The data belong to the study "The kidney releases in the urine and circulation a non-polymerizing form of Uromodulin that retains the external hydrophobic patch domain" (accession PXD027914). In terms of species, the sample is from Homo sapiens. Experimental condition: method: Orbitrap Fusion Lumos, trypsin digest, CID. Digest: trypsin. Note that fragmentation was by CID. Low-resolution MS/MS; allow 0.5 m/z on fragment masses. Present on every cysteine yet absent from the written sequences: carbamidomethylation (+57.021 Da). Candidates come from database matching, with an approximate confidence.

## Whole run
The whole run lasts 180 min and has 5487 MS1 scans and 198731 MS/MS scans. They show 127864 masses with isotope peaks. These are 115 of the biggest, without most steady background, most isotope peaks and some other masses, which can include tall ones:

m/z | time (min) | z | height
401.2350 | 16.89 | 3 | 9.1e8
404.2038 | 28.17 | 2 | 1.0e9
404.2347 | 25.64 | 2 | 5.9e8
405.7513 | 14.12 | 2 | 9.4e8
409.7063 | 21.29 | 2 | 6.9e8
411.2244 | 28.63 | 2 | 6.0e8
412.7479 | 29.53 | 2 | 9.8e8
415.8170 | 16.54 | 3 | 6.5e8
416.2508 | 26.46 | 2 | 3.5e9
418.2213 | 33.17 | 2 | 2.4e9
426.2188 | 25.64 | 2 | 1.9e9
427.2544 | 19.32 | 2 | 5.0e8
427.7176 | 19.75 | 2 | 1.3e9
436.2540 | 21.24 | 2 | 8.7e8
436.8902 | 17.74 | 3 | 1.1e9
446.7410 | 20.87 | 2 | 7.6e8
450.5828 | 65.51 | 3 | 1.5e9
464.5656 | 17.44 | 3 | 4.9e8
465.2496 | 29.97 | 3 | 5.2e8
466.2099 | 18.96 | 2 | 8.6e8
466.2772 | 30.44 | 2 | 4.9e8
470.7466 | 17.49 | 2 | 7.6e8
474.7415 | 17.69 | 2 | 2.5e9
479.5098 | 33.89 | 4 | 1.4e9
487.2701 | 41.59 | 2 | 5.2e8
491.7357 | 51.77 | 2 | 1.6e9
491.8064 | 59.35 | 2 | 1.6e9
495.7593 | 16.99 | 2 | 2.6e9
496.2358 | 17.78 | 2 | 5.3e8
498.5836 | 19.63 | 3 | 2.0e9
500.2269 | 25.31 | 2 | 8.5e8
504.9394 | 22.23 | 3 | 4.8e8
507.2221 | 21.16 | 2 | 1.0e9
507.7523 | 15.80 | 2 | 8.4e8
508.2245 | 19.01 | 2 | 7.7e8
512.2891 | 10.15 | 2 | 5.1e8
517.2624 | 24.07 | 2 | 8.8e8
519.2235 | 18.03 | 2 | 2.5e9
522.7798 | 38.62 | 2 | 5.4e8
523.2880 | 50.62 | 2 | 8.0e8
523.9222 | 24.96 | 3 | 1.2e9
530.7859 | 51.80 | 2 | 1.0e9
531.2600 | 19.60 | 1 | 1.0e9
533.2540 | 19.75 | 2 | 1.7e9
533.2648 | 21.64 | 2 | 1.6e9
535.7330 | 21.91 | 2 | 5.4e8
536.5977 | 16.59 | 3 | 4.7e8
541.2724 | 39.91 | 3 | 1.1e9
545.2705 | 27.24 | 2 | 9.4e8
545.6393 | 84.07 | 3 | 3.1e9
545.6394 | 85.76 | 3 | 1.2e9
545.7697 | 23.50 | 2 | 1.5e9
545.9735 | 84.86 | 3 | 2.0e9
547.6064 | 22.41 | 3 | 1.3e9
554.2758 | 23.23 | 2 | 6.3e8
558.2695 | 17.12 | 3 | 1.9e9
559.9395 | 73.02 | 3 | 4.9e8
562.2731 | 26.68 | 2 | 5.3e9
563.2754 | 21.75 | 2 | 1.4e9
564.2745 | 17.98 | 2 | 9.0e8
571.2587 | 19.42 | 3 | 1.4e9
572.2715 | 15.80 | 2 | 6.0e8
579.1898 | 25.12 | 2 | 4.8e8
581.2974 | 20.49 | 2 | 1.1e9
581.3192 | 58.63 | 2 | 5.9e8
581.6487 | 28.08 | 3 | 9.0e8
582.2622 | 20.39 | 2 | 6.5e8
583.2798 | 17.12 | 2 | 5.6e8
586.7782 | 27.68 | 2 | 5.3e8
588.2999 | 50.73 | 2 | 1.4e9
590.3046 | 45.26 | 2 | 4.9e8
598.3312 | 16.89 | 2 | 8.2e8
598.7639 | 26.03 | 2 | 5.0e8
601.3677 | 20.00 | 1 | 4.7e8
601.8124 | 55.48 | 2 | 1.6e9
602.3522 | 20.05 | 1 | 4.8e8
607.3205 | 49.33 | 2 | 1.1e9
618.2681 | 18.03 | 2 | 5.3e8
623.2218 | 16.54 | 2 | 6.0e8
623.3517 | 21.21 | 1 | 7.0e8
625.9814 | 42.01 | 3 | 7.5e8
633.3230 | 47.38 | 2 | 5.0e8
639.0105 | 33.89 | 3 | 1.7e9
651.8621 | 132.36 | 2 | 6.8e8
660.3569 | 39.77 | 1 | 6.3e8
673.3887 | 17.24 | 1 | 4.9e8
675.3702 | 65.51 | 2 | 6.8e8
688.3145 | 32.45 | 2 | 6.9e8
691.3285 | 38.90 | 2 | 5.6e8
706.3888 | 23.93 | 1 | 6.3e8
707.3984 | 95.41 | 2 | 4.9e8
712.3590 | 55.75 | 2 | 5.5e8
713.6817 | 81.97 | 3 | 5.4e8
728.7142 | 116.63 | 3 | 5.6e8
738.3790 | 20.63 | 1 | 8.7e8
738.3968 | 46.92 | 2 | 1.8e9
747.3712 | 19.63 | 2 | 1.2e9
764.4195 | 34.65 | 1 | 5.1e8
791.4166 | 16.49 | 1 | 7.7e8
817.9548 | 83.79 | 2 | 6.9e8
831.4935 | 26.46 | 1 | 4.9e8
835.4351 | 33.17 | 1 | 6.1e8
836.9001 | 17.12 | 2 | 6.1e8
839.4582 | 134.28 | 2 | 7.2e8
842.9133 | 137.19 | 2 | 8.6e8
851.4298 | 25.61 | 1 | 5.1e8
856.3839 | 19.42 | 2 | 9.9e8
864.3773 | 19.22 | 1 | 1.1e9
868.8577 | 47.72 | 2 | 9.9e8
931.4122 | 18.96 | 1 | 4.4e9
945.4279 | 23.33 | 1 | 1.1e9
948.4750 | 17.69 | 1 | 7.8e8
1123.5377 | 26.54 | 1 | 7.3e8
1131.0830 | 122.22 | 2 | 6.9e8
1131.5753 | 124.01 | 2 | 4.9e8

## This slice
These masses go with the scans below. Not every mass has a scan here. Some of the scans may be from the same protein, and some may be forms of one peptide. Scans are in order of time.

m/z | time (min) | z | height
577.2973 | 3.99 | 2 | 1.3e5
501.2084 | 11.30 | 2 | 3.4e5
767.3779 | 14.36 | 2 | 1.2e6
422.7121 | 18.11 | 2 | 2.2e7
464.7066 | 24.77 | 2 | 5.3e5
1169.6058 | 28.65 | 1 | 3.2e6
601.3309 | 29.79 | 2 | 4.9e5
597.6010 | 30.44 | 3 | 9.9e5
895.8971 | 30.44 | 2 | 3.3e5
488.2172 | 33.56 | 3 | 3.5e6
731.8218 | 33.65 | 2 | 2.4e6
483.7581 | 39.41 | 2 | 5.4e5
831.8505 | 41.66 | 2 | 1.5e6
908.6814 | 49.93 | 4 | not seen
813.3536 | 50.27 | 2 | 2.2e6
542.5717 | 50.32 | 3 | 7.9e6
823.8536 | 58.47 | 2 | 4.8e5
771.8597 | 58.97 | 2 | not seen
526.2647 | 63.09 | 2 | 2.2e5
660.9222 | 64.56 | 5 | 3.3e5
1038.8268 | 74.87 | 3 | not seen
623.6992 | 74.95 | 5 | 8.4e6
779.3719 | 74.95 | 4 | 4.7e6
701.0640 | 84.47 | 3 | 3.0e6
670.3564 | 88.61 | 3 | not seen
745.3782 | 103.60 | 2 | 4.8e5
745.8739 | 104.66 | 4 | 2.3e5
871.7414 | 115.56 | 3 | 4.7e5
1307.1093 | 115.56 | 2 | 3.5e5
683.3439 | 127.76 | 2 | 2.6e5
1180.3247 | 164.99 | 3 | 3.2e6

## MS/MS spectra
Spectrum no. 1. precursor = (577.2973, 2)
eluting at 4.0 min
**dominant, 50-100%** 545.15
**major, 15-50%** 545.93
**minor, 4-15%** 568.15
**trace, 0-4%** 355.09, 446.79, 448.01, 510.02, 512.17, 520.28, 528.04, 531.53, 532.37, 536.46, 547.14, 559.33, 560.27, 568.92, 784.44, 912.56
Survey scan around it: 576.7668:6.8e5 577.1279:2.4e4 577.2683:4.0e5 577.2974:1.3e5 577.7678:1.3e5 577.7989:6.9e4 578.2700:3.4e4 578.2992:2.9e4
What each peak is: [(568.15, "p-H2O++")]
Putative IDs:
1. LQQTYHAHR - likely, 80%
Source protein: Urokinase-type plasminogen activator (PLAU, P00749), if the peptide is right

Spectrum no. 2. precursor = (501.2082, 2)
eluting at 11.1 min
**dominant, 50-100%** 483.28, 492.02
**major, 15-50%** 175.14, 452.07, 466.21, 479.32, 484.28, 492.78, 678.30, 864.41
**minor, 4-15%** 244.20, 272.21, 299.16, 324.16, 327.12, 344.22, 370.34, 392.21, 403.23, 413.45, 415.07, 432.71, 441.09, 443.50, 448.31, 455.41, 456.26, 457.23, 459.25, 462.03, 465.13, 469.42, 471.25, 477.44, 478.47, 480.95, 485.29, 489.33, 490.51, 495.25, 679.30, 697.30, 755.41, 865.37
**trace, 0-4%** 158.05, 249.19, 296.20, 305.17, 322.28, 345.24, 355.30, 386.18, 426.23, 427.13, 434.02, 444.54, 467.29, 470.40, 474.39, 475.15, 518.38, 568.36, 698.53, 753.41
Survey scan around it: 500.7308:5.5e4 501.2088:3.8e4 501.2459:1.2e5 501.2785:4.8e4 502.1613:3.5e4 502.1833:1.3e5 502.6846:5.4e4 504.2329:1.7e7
What each peak is: [(244.20, "y(2)"), (518.38, "y(4)"), (678.30, "y(5)"), (864.41, "y(6)"), (324.16, "b(2)"), (386.18, "y(3)-H2O"), (466.21, "b(3)-H2O"), (296.20, "a(2)"), (492.02, "p-H2O++"), (467.29, "b(3)-H2O iso1"), (679.30, "y(5) iso1"), (865.37, "y(6) iso1")]
Putative IDs:
1. HWCNCPK - very likely, 90%
Source protein: Urokinase-type plasminogen activator (PLAU, P00749)

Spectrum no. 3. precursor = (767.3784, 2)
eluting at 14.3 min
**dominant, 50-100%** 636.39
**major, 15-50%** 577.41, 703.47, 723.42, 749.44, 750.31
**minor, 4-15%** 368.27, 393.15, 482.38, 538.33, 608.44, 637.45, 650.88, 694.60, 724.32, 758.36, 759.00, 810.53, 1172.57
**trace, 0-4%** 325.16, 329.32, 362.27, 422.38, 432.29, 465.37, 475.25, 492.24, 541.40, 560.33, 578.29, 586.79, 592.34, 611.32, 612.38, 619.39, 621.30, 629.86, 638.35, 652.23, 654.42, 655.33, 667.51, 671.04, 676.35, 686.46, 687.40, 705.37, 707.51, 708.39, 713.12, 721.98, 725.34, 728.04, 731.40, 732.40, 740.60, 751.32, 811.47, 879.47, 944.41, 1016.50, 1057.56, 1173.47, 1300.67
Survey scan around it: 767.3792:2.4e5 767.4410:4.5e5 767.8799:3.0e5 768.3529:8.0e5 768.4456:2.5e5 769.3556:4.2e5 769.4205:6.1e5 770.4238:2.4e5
What each peak is: no assignments
Putative IDs: unassigned

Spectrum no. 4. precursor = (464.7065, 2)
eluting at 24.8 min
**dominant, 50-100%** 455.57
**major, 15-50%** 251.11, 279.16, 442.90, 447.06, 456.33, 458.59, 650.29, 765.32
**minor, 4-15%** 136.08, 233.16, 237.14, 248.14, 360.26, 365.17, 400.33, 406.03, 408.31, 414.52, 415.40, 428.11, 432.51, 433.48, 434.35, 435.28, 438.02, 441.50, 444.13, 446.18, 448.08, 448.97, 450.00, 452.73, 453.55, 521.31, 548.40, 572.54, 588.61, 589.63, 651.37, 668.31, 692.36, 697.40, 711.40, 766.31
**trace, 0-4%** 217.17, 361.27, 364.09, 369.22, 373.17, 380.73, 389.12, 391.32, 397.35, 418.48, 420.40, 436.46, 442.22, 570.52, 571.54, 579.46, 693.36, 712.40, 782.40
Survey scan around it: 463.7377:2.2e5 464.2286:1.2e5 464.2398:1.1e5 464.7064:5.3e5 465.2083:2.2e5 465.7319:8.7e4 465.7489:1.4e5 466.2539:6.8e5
What each peak is: [(248.14, "y(2)"), (434.35, "y(3)"), (521.31, "y(4)"), (650.29, "y(5)"), (765.32, "y(6)"), (279.16, "b(2)"), (408.31, "b(3)"), (782.40, "b(6)"), (251.11, "a(2)"), (455.57, "p-H2O++"), (651.37, "y(5) iso1"), (766.31, "y(6) iso1")]
Putative IDs:
1. YDESWTK - near certain, 99%
Source protein: Leucine-rich repeat LGI family member 2 (LGI2, Q8N0V4)

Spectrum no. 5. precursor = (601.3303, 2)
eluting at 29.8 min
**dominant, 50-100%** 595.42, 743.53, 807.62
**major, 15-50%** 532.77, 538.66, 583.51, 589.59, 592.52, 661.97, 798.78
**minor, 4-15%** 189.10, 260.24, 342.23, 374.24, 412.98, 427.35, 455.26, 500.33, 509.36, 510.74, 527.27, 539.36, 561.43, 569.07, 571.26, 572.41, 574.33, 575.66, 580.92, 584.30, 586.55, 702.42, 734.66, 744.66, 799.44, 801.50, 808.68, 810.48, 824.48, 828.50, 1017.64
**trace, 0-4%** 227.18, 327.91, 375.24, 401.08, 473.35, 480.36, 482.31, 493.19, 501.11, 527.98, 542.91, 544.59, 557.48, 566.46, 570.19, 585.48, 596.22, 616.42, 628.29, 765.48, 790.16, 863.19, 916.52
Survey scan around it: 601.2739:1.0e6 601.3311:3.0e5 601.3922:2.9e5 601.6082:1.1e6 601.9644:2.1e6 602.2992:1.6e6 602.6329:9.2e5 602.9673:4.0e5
What each peak is: [(374.24, "y(3)"), (473.35, "y(4)"), (574.33, "y(5)"), (702.42, "y(6)"), (801.50, "y(7)"), (916.52, "y(8)"), (1017.64, "y(9)"), (509.36, "y(9)++"), (500.33, "b(5)"), (628.29, "b(6)"), (828.50, "b(8)"), (455.26, "y(4)-H2O"), (482.31, "b(5)-H2O"), (810.48, "b(8)-H2O"), (592.52, "p-H2O++"), (375.24, "y(3) iso1")]
Putative IDs:
1. LATDVQTVAQR - near certain, 99%
Source protein: Proteasome subunit beta type-3 (PSMB3, P49720)

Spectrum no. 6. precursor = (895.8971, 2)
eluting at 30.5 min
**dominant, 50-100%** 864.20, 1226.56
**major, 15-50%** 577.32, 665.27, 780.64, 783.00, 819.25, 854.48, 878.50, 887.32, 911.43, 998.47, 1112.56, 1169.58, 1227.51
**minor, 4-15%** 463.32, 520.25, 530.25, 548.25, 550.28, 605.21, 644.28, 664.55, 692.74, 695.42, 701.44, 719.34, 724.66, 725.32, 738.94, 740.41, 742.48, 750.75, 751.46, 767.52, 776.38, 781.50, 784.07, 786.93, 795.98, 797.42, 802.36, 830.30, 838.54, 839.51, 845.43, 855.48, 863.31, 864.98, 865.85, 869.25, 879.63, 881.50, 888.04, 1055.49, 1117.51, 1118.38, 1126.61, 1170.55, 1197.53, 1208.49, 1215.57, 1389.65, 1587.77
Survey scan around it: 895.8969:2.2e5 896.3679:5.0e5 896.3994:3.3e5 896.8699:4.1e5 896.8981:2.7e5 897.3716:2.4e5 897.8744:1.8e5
What each peak is: [(550.28, "y(5)"), (665.27, "y(6)"), (802.36, "y(7)"), (1208.49, "y(10)"), (783.00, "y(13)++"), (839.51, "y(14)++"), (1126.61, "b(9)"), (701.44, "b(11)++"), (1587.77, "b(13)"), (725.32, "b(6)-H2O"), (887.32, "p-H2O++")]
Putative IDs:
1. LLVQECM(ox)VHDCADGK - near certain, 99%
Source protein: Urokinase-type plasminogen activator (PLAU, P00749)

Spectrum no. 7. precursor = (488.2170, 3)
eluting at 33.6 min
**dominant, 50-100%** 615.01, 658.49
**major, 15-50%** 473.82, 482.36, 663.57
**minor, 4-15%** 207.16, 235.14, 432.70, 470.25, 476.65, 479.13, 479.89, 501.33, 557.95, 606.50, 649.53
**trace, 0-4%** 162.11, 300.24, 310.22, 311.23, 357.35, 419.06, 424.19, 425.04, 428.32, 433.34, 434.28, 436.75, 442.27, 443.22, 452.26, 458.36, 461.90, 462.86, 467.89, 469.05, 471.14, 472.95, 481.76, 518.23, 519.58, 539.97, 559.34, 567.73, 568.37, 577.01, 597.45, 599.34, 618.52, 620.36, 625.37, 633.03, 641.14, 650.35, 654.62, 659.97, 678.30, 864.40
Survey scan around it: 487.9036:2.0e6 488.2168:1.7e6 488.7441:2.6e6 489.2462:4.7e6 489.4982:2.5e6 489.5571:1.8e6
What each peak is: [(678.30, "y(5)"), (864.40, "y(6)"), (432.70, "y(6)++"), (557.95, "y(8)++"), (615.01, "y(9)++"), (658.49, "y(10)++"), (235.14, "b(2)"), (599.34, "b(5)"), (649.53, "y(10)-H2O++"), (207.16, "a(2)"), (501.33, "y(7)++ or y(4)-NH3"), (482.36, "p-H2O+++")]
Putative IDs:
1. FSNIHWCNCPK - near certain, 99%
Source protein: Urokinase-type plasminogen activator (PLAU, P00749)

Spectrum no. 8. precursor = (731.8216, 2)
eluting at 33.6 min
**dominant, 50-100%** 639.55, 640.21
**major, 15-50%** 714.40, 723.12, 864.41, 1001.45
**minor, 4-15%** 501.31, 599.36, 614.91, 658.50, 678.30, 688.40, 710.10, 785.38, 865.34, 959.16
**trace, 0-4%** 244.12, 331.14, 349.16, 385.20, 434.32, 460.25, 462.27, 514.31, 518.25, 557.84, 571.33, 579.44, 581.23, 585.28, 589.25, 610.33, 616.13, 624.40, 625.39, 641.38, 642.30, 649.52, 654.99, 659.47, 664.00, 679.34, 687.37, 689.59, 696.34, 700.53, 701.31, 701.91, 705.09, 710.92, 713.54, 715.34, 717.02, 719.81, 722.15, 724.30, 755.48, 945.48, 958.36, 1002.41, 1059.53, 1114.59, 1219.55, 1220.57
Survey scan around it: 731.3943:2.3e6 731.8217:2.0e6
The same neutral mass as scan 7, at another charge and at about the same time. Recurring here: that scan's b(5), y(5), y(6), y(9)++ and y(10)++.
What each peak is: [(518.25, "y(4)"), (678.30, "y(5)"), (864.41, "y(6)"), (1001.45, "y(7)"), (1114.59, "y(8)"), (614.91, "y(9)++"), (658.50, "y(10)++"), (349.16, "b(3)"), (599.36, "b(5)"), (785.38, "b(6)"), (1219.55, "b(9)"), (649.52, "y(10)-H2O++"), (434.32, "a(4)"), (571.33, "a(5)"), (723.12, "p-H2O++"), (679.34, "y(5) iso1"), (865.34, "y(6) iso1"), (1002.41, "y(7) iso1"), (1220.57, "b(9) iso1")]
Putative IDs:
1. FSNIHWCNCPK - near certain, 99%
Source protein: Urokinase-type plasminogen activator (PLAU, P00749)

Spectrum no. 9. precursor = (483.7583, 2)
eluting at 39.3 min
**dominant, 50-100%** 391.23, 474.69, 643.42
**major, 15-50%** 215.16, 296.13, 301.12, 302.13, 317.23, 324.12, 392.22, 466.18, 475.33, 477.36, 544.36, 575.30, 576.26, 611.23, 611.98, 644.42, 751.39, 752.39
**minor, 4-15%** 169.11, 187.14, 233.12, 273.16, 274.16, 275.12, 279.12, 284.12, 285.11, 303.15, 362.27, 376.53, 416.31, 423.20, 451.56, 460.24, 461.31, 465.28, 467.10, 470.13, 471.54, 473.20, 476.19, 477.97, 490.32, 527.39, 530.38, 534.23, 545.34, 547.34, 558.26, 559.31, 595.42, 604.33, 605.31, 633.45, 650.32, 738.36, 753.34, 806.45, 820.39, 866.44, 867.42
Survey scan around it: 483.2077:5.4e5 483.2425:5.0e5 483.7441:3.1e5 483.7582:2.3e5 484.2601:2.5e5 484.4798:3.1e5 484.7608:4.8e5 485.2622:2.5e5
What each peak is: [(317.23, "y(3)"), (416.31, "y(4)"), (544.36, "y(5)"), (643.42, "y(6)"), (806.45, "y(7)"), (324.12, "b(2)"), (423.20, "b(3)"), (650.32, "b(5)"), (820.39, "b(7)"), (527.39, "y(5)-NH3"), (534.23, "b(4)-NH3"), (296.13, "a(2)"), (474.69, "p-H2O++"), (545.34, "y(5) iso1"), (644.42, "y(6) iso1")]
Putative IDs:
1. CYVQVGLK - near certain, 99%
Source protein: Urokinase-type plasminogen activator (PLAU, P00749)

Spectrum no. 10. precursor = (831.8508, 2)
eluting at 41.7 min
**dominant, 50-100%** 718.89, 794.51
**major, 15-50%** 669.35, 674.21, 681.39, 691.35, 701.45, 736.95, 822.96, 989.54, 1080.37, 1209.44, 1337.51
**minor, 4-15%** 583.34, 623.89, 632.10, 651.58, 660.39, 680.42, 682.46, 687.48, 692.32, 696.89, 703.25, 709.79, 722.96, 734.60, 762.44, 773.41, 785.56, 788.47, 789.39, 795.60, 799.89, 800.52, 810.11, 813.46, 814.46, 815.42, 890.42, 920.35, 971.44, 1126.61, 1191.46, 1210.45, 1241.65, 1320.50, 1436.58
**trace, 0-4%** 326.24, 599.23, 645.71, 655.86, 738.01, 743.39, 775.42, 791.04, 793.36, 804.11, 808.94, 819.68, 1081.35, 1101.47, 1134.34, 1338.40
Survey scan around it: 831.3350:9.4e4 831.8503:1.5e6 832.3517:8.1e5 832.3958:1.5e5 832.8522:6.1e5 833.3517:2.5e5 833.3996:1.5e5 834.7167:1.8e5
Compared with scan 6, this peptide measures about 128.09 Da lighter. The peaks in common include that scan's b(9) and b(11)++. Moved by the same mass, divided by the ion's charge: that scan's y(7) to 674.21 (y(6) here), y(10) to 1080.37 (y(9) here), y(13)++ to 718.89 (y(12)++ here), y(14)++ to 775.42 (y(13)++ here).
What each peak is: [(674.21, "y(6)"), (773.41, "y(7)"), (920.35, "y(8)"), (1080.37, "y(9)"), (1209.44, "y(10)"), (1337.51, "y(11)"), (669.35, "y(11)++"), (1436.58, "y(12)"), (718.89, "y(12)++"), (775.42, "y(13)++"), (326.24, "b(3)"), (583.34, "b(5)"), (743.39, "b(6)"), (890.42, "b(7)"), (989.54, "b(8)"), (1126.61, "b(9)"), (1241.65, "b(10)"), (701.45, "b(11)++"), (736.95, "b(12)++"), (794.51, "b(13)++"), (1191.46, "y(10)-H2O"), (1320.50, "y(11)-NH3"), (660.39, "y(11)-H2O++"), (709.79, "y(12)-H2O++"), (971.44, "b(8)-H2O"), (822.96, "p-H2O++"), (1081.35, "y(9) iso1"), (1210.45, "y(10) iso1"), (1338.40, "y(11) iso1")]
Putative IDs:
1. LLVQECM(ox)VHDCADG - near certain, 99%
Source protein: Urokinase-type plasminogen activator (PLAU, P00749)

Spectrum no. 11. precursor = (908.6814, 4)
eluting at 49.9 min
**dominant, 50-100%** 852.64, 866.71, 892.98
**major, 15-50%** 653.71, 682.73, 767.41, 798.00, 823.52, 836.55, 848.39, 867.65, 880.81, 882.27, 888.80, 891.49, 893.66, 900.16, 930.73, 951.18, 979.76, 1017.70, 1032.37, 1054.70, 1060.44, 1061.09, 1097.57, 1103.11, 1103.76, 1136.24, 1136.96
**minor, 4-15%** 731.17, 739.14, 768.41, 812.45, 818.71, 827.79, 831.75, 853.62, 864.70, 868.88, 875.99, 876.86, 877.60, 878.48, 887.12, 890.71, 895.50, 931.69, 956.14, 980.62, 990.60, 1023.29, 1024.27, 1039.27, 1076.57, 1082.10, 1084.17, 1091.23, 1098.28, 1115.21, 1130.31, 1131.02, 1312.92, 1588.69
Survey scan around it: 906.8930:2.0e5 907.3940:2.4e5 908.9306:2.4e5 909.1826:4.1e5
What each peak is: [(767.41, "y(6)"), (895.50, "y(7)"), (866.71, "y(15)++"), (930.73, "y(16)++"), (1023.29, "y(18)++"), (798.00, "y(21)+++"), (1060.44, "y(27)+++"), (1103.11, "y(28)+++"), (1136.24, "y(29)+++"), (887.12, "b(15)++"), (951.18, "b(16)++"), (1312.92, "b(23)++"), (956.14, "b(25)+++"), (682.73, "y(18)+++ or y(11)++"), (990.60, "b(17)-H2O++ or y(8)-H2O"), (768.41, "y(6) iso1")]
Putative IDs:
1. LLVQECM(ox)VHDCADGKKPSSPPEELKFQCGQK - very likely, 90%
Source protein: Urokinase-type plasminogen activator (PLAU, P00749)

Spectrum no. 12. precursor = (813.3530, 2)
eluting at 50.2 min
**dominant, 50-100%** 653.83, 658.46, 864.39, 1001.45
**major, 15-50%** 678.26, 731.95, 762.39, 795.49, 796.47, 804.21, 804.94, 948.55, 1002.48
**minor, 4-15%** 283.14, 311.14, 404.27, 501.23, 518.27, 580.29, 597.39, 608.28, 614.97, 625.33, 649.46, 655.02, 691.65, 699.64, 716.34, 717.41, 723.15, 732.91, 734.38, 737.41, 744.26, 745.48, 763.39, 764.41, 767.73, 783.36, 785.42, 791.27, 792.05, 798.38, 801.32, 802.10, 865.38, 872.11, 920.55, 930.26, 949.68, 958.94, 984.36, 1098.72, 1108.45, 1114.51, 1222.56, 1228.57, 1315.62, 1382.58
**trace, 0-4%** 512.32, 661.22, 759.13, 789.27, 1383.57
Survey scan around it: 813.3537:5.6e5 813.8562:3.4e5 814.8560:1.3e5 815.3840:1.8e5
Relative to scan 7, the neutral mass is about 163.06 Da heavier. Shared peaks include that scan's y(5), y(6), y(9)++ and y(10)++. Shifted by that mass: that scan's b(5) to 762.39 (b(6) here).
What each peak is: [(404.27, "y(3)"), (518.27, "y(4)"), (678.26, "y(5)"), (864.39, "y(6)"), (1001.45, "y(7)"), (1114.51, "y(8)"), (1228.57, "y(9)"), (614.97, "y(9)++"), (1315.62, "y(10)"), (658.46, "y(10)++"), (731.95, "y(11)++"), (311.14, "b(2)"), (512.32, "b(4)"), (625.33, "b(5)"), (762.39, "b(6)"), (948.55, "b(7)"), (1108.45, "b(8)"), (1222.56, "b(9)"), (1382.58, "b(10)"), (661.22, "y(5)-NH3"), (984.36, "y(7)-NH3"), (649.46, "y(10)-H2O++"), (608.28, "b(5)-NH3"), (745.48, "b(6)-NH3"), (283.14, "a(2)"), (597.39, "a(5)"), (734.38, "a(6)"), (920.55, "a(7)"), (501.23, "y(4)-NH3 or y(7)++"), (804.21, "p-H2O++"), (763.39, "b(6) iso1"), (865.38, "y(6) iso1"), (949.68, "b(7) iso1"), (1002.48, "y(7) iso1"), (1383.57, "b(10) iso1")]
Putative IDs:
1. YFSNIHWCNCPK - near certain, 99%
Source protein: Urokinase-type plasminogen activator (PLAU, P00749)

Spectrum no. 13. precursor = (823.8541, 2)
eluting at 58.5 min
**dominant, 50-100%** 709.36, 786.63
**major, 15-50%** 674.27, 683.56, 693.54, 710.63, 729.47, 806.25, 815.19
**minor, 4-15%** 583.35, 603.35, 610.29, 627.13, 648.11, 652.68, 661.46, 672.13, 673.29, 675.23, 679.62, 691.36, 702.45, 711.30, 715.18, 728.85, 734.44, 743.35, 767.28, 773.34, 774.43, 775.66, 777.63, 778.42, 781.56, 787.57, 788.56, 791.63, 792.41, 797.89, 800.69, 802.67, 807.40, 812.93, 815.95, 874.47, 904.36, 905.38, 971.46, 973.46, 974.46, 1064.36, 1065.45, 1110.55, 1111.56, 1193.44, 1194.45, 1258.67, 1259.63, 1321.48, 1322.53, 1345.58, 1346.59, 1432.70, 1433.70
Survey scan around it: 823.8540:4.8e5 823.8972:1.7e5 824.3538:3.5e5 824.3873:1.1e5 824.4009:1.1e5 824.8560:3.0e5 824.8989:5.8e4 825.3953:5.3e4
Compared with scan 10, this peptide measures about 15.99 Da lighter. The peaks in common include that scan's b(5), b(6), y(6) and y(7). Moved by the same mass, divided by the ion's charge: scan 10's b(7) to 874.47, b(8) to 973.46, b(9) to 1110.55, b(11)++ to 693.54, b(12)++ to 728.85.
What each peak is: [(674.27, "y(6)"), (773.34, "y(7)"), (904.36, "y(8)"), (1064.36, "y(9)"), (1193.44, "y(10)"), (1321.48, "y(11)"), (661.46, "y(11)++"), (767.28, "y(13)++"), (583.35, "b(5)"), (743.35, "b(6)"), (874.47, "b(7)"), (973.46, "b(8)"), (1110.55, "b(9)"), (693.54, "b(11)++"), (728.85, "b(12)++"), (786.63, "b(13)++"), (815.19, "p-H2O++"), (675.23, "y(6) iso1"), (974.46, "b(8) iso1"), (1065.45, "y(9) iso1"), (1111.56, "b(9) iso1"), (1194.45, "y(10) iso1"), (1322.53, "y(11) iso1")]
Putative IDs:
1. LLVQECMVHDCADG - near certain, 99%
Source protein: Urokinase-type plasminogen activator (PLAU, P00749)

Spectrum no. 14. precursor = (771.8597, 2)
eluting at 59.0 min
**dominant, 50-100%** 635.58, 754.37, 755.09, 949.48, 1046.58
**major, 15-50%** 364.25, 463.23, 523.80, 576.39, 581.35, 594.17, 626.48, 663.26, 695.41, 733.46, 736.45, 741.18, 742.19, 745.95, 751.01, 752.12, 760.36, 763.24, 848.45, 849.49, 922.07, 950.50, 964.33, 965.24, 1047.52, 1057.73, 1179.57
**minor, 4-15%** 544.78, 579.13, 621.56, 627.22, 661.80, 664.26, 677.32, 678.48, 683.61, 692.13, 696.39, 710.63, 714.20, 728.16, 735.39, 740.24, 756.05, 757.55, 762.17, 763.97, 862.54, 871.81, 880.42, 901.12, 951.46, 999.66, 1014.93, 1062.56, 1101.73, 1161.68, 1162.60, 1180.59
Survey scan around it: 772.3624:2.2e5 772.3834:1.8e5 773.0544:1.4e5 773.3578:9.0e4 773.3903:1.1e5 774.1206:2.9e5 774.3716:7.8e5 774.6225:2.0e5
What each peak is: [(364.25, "y(3)"), (576.39, "y(5)"), (663.26, "y(6)"), (848.45, "y(8)"), (949.48, "y(9)"), (1062.56, "y(10)"), (594.17, "b(5)"), (695.41, "b(6)"), (752.12, "b(7)"), (880.42, "b(8)"), (1179.57, "b(11)"), (677.32, "b(6)-H2O"), (1162.60, "b(11)-NH3"), (463.23, "y(4) or b(4)-H2O"), (763.24, "p-H2O++"), (664.26, "y(6) iso1"), (849.49, "y(8) iso1"), (950.50, "y(9) iso1"), (1180.59, "b(11) iso1")]
Putative IDs:
1. SYDN(deam)ITGQSIVGCK - very likely, 90%
Source protein: Leucine-rich repeat LGI family member 2 (LGI2, Q8N0V4)

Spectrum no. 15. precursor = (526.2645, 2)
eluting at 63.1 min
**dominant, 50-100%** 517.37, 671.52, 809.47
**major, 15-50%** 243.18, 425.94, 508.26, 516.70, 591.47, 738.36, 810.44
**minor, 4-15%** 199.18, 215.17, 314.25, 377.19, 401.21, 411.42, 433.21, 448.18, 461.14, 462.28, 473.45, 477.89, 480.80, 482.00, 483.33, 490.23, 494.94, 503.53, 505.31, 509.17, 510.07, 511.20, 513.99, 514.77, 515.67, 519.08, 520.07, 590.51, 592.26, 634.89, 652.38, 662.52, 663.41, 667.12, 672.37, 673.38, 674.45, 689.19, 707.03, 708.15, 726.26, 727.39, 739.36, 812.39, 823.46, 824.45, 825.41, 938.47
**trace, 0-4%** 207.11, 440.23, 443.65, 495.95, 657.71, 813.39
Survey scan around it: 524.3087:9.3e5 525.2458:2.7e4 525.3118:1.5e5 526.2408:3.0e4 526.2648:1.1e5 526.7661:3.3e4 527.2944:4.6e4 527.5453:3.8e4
What each peak is: [(462.28, "y(3)"), (591.47, "y(4)"), (738.36, "y(5)"), (809.47, "y(6)"), (938.47, "y(7)"), (243.18, "b(2)"), (314.25, "b(3)"), (215.17, "a(2)"), (663.41, "a(6)"), (517.37, "p-H2O++"), (739.36, "y(5) iso1"), (810.44, "y(6) iso1")]
Putative IDs:
1. IEAFETWR - near certain, 98%
Source protein: Dihydropyrimidinase (DPYS, Q14117)

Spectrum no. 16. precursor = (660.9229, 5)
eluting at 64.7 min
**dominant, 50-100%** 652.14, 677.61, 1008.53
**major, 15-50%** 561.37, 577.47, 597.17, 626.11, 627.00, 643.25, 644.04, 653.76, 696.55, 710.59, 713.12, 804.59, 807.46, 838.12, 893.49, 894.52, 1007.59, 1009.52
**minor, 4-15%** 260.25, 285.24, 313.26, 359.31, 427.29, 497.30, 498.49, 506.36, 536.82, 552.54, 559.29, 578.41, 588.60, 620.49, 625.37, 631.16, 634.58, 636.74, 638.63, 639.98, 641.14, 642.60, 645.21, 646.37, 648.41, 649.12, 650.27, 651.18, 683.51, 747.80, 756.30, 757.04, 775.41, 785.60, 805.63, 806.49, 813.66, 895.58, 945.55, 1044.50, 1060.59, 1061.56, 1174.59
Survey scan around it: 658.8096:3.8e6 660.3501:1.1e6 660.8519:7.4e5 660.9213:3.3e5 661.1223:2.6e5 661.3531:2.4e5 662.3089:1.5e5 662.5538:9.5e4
What each peak is: [(577.47, "y(9)++"), (627.00, "y(10)++"), (713.12, "y(12)++"), (813.66, "y(14)++"), (639.98, "b(12)++"), (696.55, "b(13)++"), (838.12, "b(15)++"), (597.17, "b(16)+++"), (427.29, "b(5)-H2O"), (643.25, "b(7)-H2O"), (677.61, "y(11)++ or b(19)-H2O+++"), (894.52, "y(7)-H2O or b(16)++")]
Putative IDs:
1. GKASTDTM(ox)GRPCLPWNSATVLQQTYHAHR with an M+1 precursor - likely, 80%
2. GKASTDTMGRP(ox)CLPWNSATVLQQTYHAHR with an M+1 precursor - long shot, 5%
These differ only in where the modification sits.
Source protein: Urokinase-type plasminogen activator (PLAU, P00749)

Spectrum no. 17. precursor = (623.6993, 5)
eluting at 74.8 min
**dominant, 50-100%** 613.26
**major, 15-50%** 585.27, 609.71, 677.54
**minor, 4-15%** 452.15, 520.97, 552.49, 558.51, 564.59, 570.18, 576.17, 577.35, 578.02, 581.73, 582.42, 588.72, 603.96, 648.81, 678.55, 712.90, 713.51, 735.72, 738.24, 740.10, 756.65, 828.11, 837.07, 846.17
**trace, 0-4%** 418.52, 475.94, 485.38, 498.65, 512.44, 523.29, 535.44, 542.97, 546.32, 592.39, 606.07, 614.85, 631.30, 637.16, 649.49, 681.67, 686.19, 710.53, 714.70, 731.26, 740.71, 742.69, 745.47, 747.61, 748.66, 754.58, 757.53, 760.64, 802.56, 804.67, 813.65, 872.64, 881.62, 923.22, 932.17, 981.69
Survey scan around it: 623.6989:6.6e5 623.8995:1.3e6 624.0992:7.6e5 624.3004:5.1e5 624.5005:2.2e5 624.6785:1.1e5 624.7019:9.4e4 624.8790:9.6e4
What each peak is: [(577.35, "y(9)++"), (677.54, "y(11)++"), (756.65, "y(13)++")]
Putative IDs:
1. ASTDTM(ox)GRPCLPWNSATVLQQTYHAHR - very likely, 90%
Source protein: Urokinase-type plasminogen activator (PLAU, P00749)

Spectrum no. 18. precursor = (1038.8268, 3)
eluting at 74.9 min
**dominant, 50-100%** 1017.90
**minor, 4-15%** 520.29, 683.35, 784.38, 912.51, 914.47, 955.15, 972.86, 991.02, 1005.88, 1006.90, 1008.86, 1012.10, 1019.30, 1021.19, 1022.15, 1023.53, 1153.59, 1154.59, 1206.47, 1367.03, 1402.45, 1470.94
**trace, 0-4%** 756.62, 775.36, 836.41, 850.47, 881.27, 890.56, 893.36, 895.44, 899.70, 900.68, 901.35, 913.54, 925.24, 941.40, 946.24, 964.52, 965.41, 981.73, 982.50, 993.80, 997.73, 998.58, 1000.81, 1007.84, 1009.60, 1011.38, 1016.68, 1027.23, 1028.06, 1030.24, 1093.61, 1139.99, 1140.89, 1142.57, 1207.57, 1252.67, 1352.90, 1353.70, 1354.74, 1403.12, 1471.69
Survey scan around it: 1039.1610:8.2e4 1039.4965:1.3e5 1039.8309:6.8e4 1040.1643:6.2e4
What each peak is: [(520.29, "y(4)"), (683.35, "y(5)"), (784.38, "y(6)"), (912.51, "y(7)"), (1153.59, "y(9)"), (1252.67, "y(10)"), (1353.70, "y(11)"), (955.15, "y(16)++"), (914.47, "y(23)+++"), (836.41, "b(8)"), (1206.47, "b(11)"), (895.44, "y(7)-NH3"), (1023.53, "y(8)-NH3"), (913.54, "y(7) iso1"), (1154.59, "y(9) iso1"), (1354.74, "y(11) iso1")]
Putative IDs:
1. ASTDTM(ox)GRPCLPWNSATVLQQTYHAHR - near certain, 99%
Source protein: Urokinase-type plasminogen activator (PLAU, P00749)

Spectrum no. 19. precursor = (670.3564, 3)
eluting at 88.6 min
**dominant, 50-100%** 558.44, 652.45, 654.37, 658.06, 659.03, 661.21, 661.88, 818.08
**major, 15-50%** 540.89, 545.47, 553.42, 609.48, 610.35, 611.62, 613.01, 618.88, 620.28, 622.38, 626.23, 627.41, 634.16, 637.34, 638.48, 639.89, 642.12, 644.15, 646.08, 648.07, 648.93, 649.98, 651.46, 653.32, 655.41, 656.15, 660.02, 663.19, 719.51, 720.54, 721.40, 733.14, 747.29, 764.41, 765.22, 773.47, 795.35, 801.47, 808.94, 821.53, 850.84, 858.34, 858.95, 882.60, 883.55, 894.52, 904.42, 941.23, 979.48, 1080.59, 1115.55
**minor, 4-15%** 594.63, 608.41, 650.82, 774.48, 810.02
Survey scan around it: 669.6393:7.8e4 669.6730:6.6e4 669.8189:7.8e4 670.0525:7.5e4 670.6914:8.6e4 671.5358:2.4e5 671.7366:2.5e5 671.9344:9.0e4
What each peak is: [(644.15, "y(6)"), (773.47, "y(7)"), (904.42, "y(8)"), (1115.55, "y(10)"), (558.44, "y(10)++"), (818.08, "y(15)++"), (941.23, "y(17)++"), (609.48, "b(5)"), (894.52, "b(8)"), (553.42, "b(10)++"), (618.88, "b(11)++"), (882.60, "b(16)++"), (764.41, "b(7)-NH3")]
Putative IDs:
1. KFVPHGDIPNMEDVLAVK - very likely, 90%
Source protein: Leucine-rich repeat LGI family member 2 (LGI2, Q8N0V4)

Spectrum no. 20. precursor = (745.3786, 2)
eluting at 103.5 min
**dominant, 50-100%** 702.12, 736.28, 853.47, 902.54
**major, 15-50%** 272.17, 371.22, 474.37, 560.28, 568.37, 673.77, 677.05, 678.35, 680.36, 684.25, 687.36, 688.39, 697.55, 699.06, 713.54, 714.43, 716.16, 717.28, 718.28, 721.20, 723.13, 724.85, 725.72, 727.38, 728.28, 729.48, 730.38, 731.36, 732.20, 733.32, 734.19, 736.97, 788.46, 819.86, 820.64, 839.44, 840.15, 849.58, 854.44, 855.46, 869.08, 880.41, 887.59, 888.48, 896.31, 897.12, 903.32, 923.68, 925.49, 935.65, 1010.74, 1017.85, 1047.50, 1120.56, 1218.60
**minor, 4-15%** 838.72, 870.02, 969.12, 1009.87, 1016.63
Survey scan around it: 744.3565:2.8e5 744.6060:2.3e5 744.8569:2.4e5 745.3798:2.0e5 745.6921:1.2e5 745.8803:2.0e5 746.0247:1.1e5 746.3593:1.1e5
What each peak is: [(272.17, "y(2)"), (371.22, "y(3)"), (731.36, "y(6)"), (788.46, "y(7)"), (887.59, "y(8)"), (1047.50, "y(9)"), (1218.60, "b(11)"), (684.25, "b(6)-H2O"), (736.28, "p-H2O++"), (732.20, "y(6) iso1")]
Putative IDs:
1. ESIICVGSSWVPR - near certain, 98%
Source protein: Leucine-rich repeat LGI family member 2 (LGI2, Q8N0V4)

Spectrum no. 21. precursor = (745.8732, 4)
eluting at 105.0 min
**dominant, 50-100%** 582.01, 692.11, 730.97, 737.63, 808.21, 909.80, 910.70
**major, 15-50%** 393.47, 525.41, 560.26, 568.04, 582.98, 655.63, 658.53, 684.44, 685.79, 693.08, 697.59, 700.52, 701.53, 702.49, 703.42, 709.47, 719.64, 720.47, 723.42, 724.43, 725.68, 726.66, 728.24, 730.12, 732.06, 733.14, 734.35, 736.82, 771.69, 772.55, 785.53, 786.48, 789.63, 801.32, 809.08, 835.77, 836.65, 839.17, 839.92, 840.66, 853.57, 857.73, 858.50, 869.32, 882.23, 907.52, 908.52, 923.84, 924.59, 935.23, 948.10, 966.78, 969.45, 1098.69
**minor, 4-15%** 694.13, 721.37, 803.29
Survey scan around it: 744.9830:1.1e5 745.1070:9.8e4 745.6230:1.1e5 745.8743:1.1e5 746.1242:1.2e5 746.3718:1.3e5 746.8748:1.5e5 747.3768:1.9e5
What each peak is: no assignments
Putative IDs: no peptide assigned

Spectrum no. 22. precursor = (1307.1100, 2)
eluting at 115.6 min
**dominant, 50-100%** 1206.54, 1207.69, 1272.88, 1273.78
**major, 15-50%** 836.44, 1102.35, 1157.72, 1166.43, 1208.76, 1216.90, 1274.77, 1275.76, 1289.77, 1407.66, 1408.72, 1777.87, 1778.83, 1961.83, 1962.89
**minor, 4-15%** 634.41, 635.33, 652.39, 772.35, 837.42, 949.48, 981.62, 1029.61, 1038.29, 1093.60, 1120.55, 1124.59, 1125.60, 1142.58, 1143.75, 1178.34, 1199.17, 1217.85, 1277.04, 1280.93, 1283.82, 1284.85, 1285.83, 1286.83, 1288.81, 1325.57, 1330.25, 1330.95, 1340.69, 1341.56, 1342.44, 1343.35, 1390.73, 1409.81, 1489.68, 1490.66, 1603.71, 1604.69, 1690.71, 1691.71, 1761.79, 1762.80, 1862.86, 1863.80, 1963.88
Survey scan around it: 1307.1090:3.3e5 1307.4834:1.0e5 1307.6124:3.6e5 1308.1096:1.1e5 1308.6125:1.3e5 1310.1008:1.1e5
Relative to scan 18, the neutral mass is about 501.25 Da lighter. The peaks in common include scan 18's b(8) and b(11). Shifted by that mass: that scan's y(9) to 652.39 (y(5) here).
What each peak is: [(652.39, "y(5)"), (1124.59, "y(10)"), (1407.66, "y(12)"), (1777.87, "y(15)"), (836.44, "b(8)"), (1206.54, "b(11)"), (1489.68, "b(13)"), (1603.71, "b(14)"), (1690.71, "b(15)"), (1761.79, "b(16)"), (1862.86, "b(17)"), (1961.83, "b(18)"), (981.62, "b(18)++"), (1166.43, "b(21)++"), (1216.90, "b(22)++"), (634.41, "y(5)-H2O"), (1390.73, "y(12)-NH3"), (837.42, "b(8) iso1"), (1207.69, "b(11) iso1"), (1408.72, "y(12) iso1"), (1490.66, "b(13) iso1"), (1604.69, "b(14) iso1"), (1691.71, "b(15) iso1"), (1762.80, "b(16) iso1"), (1778.83, "y(15) iso1"), (1962.89, "b(18) iso1")]
Putative IDs:
1. ASTDTM(ox)GRPCLPWNSATVLQQTY - near certain, 99%
Source protein: Urokinase-type plasminogen activator (PLAU, P00749)

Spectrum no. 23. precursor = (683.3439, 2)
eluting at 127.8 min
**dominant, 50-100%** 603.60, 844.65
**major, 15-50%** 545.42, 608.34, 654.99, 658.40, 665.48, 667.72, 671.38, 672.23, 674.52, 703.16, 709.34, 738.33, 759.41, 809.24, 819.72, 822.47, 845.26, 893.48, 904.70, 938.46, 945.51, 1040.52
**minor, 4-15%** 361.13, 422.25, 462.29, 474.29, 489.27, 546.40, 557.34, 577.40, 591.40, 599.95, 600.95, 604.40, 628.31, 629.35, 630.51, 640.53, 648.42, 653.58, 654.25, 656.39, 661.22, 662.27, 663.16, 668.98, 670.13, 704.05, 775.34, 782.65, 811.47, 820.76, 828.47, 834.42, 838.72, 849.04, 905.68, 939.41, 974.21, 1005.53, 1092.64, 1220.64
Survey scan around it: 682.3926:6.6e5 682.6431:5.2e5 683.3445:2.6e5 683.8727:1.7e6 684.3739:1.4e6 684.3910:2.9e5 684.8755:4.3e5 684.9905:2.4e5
Relative to scan 15, the neutral mass is about 314.16 Da heavier. Shared peaks include that scan's y(3), y(4), y(5), y(6) and y(7). Moved by the same mass: that scan's b(2) to 557.34 (b(6) here), b(3) to 628.31 (b(7) here).
What each peak is: [(361.13, "y(2)"), (462.29, "y(3)"), (591.40, "y(4)"), (738.33, "y(5)"), (809.24, "y(6)"), (938.46, "y(7)"), (654.99, "y(11)++"), (557.34, "b(6)"), (628.31, "b(7)"), (775.34, "b(8)"), (1005.53, "b(10)"), (674.52, "p-H2O++"), (629.35, "b(7) iso1"), (939.41, "y(7) iso1")]
Putative IDs:
1. GGSLIEAFETWR - very likely, 90%
Source protein: Dihydropyrimidinase (DPYS, Q14117)

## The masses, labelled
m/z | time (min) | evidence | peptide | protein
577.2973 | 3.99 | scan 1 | LQQTYHAHR (uncertain) | PLAU, if the peptide is right
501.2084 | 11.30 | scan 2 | HWCNCPK | PLAU
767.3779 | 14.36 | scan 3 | unknown | -
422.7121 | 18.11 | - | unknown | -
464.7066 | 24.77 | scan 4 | YDESWTK | LGI2
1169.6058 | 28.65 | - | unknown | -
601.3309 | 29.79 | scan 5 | LATDVQTVAQR | PSMB3
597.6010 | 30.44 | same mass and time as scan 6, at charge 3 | LLVQECM(ox)VHDCADGK | PLAU
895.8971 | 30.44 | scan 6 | LLVQECM(ox)VHDCADGK | PLAU
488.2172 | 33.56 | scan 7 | FSNIHWCNCPK | PLAU
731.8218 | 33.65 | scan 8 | FSNIHWCNCPK | PLAU
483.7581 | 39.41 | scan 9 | CYVQVGLK | PLAU
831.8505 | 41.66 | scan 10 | LLVQECM(ox)VHDCADG | PLAU
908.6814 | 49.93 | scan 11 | LLVQECM(ox)VHDCADGKKPSSPPEELKFQCGQK | PLAU
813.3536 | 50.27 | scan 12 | YFSNIHWCNCPK | PLAU
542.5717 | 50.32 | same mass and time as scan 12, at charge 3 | YFSNIHWCNCPK | PLAU
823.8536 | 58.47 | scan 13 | LLVQECMVHDCADG | PLAU
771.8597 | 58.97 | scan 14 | SYDN(deam)ITGQSIVGCK | LGI2
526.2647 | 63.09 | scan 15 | IEAFETWR | DPYS
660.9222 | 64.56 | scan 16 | GKASTDTM(ox)GRPCLPWNSATVLQQTYHAHR with an M+1 precursor (site uncertain) | PLAU
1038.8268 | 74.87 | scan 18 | ASTDTM(ox)GRPCLPWNSATVLQQTYHAHR | PLAU
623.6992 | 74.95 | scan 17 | ASTDTM(ox)GRPCLPWNSATVLQQTYHAHR | PLAU
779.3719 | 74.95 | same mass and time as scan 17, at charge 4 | ASTDTM(ox)GRPCLPWNSATVLQQTYHAHR | PLAU
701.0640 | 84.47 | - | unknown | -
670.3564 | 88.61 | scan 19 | KFVPHGDIPNMEDVLAVK | LGI2
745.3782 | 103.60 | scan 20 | ESIICVGSSWVPR | LGI2
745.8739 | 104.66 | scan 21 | unknown | -
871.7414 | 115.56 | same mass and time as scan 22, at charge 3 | ASTDTM(ox)GRPCLPWNSATVLQQTY | PLAU
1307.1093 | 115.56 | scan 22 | ASTDTM(ox)GRPCLPWNSATVLQQTY | PLAU
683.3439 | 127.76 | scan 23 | GGSLIEAFETWR | DPYS
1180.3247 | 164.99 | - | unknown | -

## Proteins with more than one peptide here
- Scans 2, 6, 7, 8, 9, 10, 11, 12, 13, 16, 17, 18 and 22: 10 peptides of Urokinase-type plasminogen activator (PLAU, P00749). These scans cover residues 44-55, 80-108 and 133-171 of its 431 residues. Scan 1 may belong here too.
- Scans 4, 14, 19 and 20: 4 peptides of Leucine-rich repeat LGI family member 2 (LGI2, Q8N0V4). These scans cover residues 45-57, 268-281, 305-311 and 407-424 of its 545 residues.
- Scans 15 and 23: 2 peptides of Dihydropyrimidinase (DPYS, Q14117). These scans cover residues 107-118 of its 519 residues.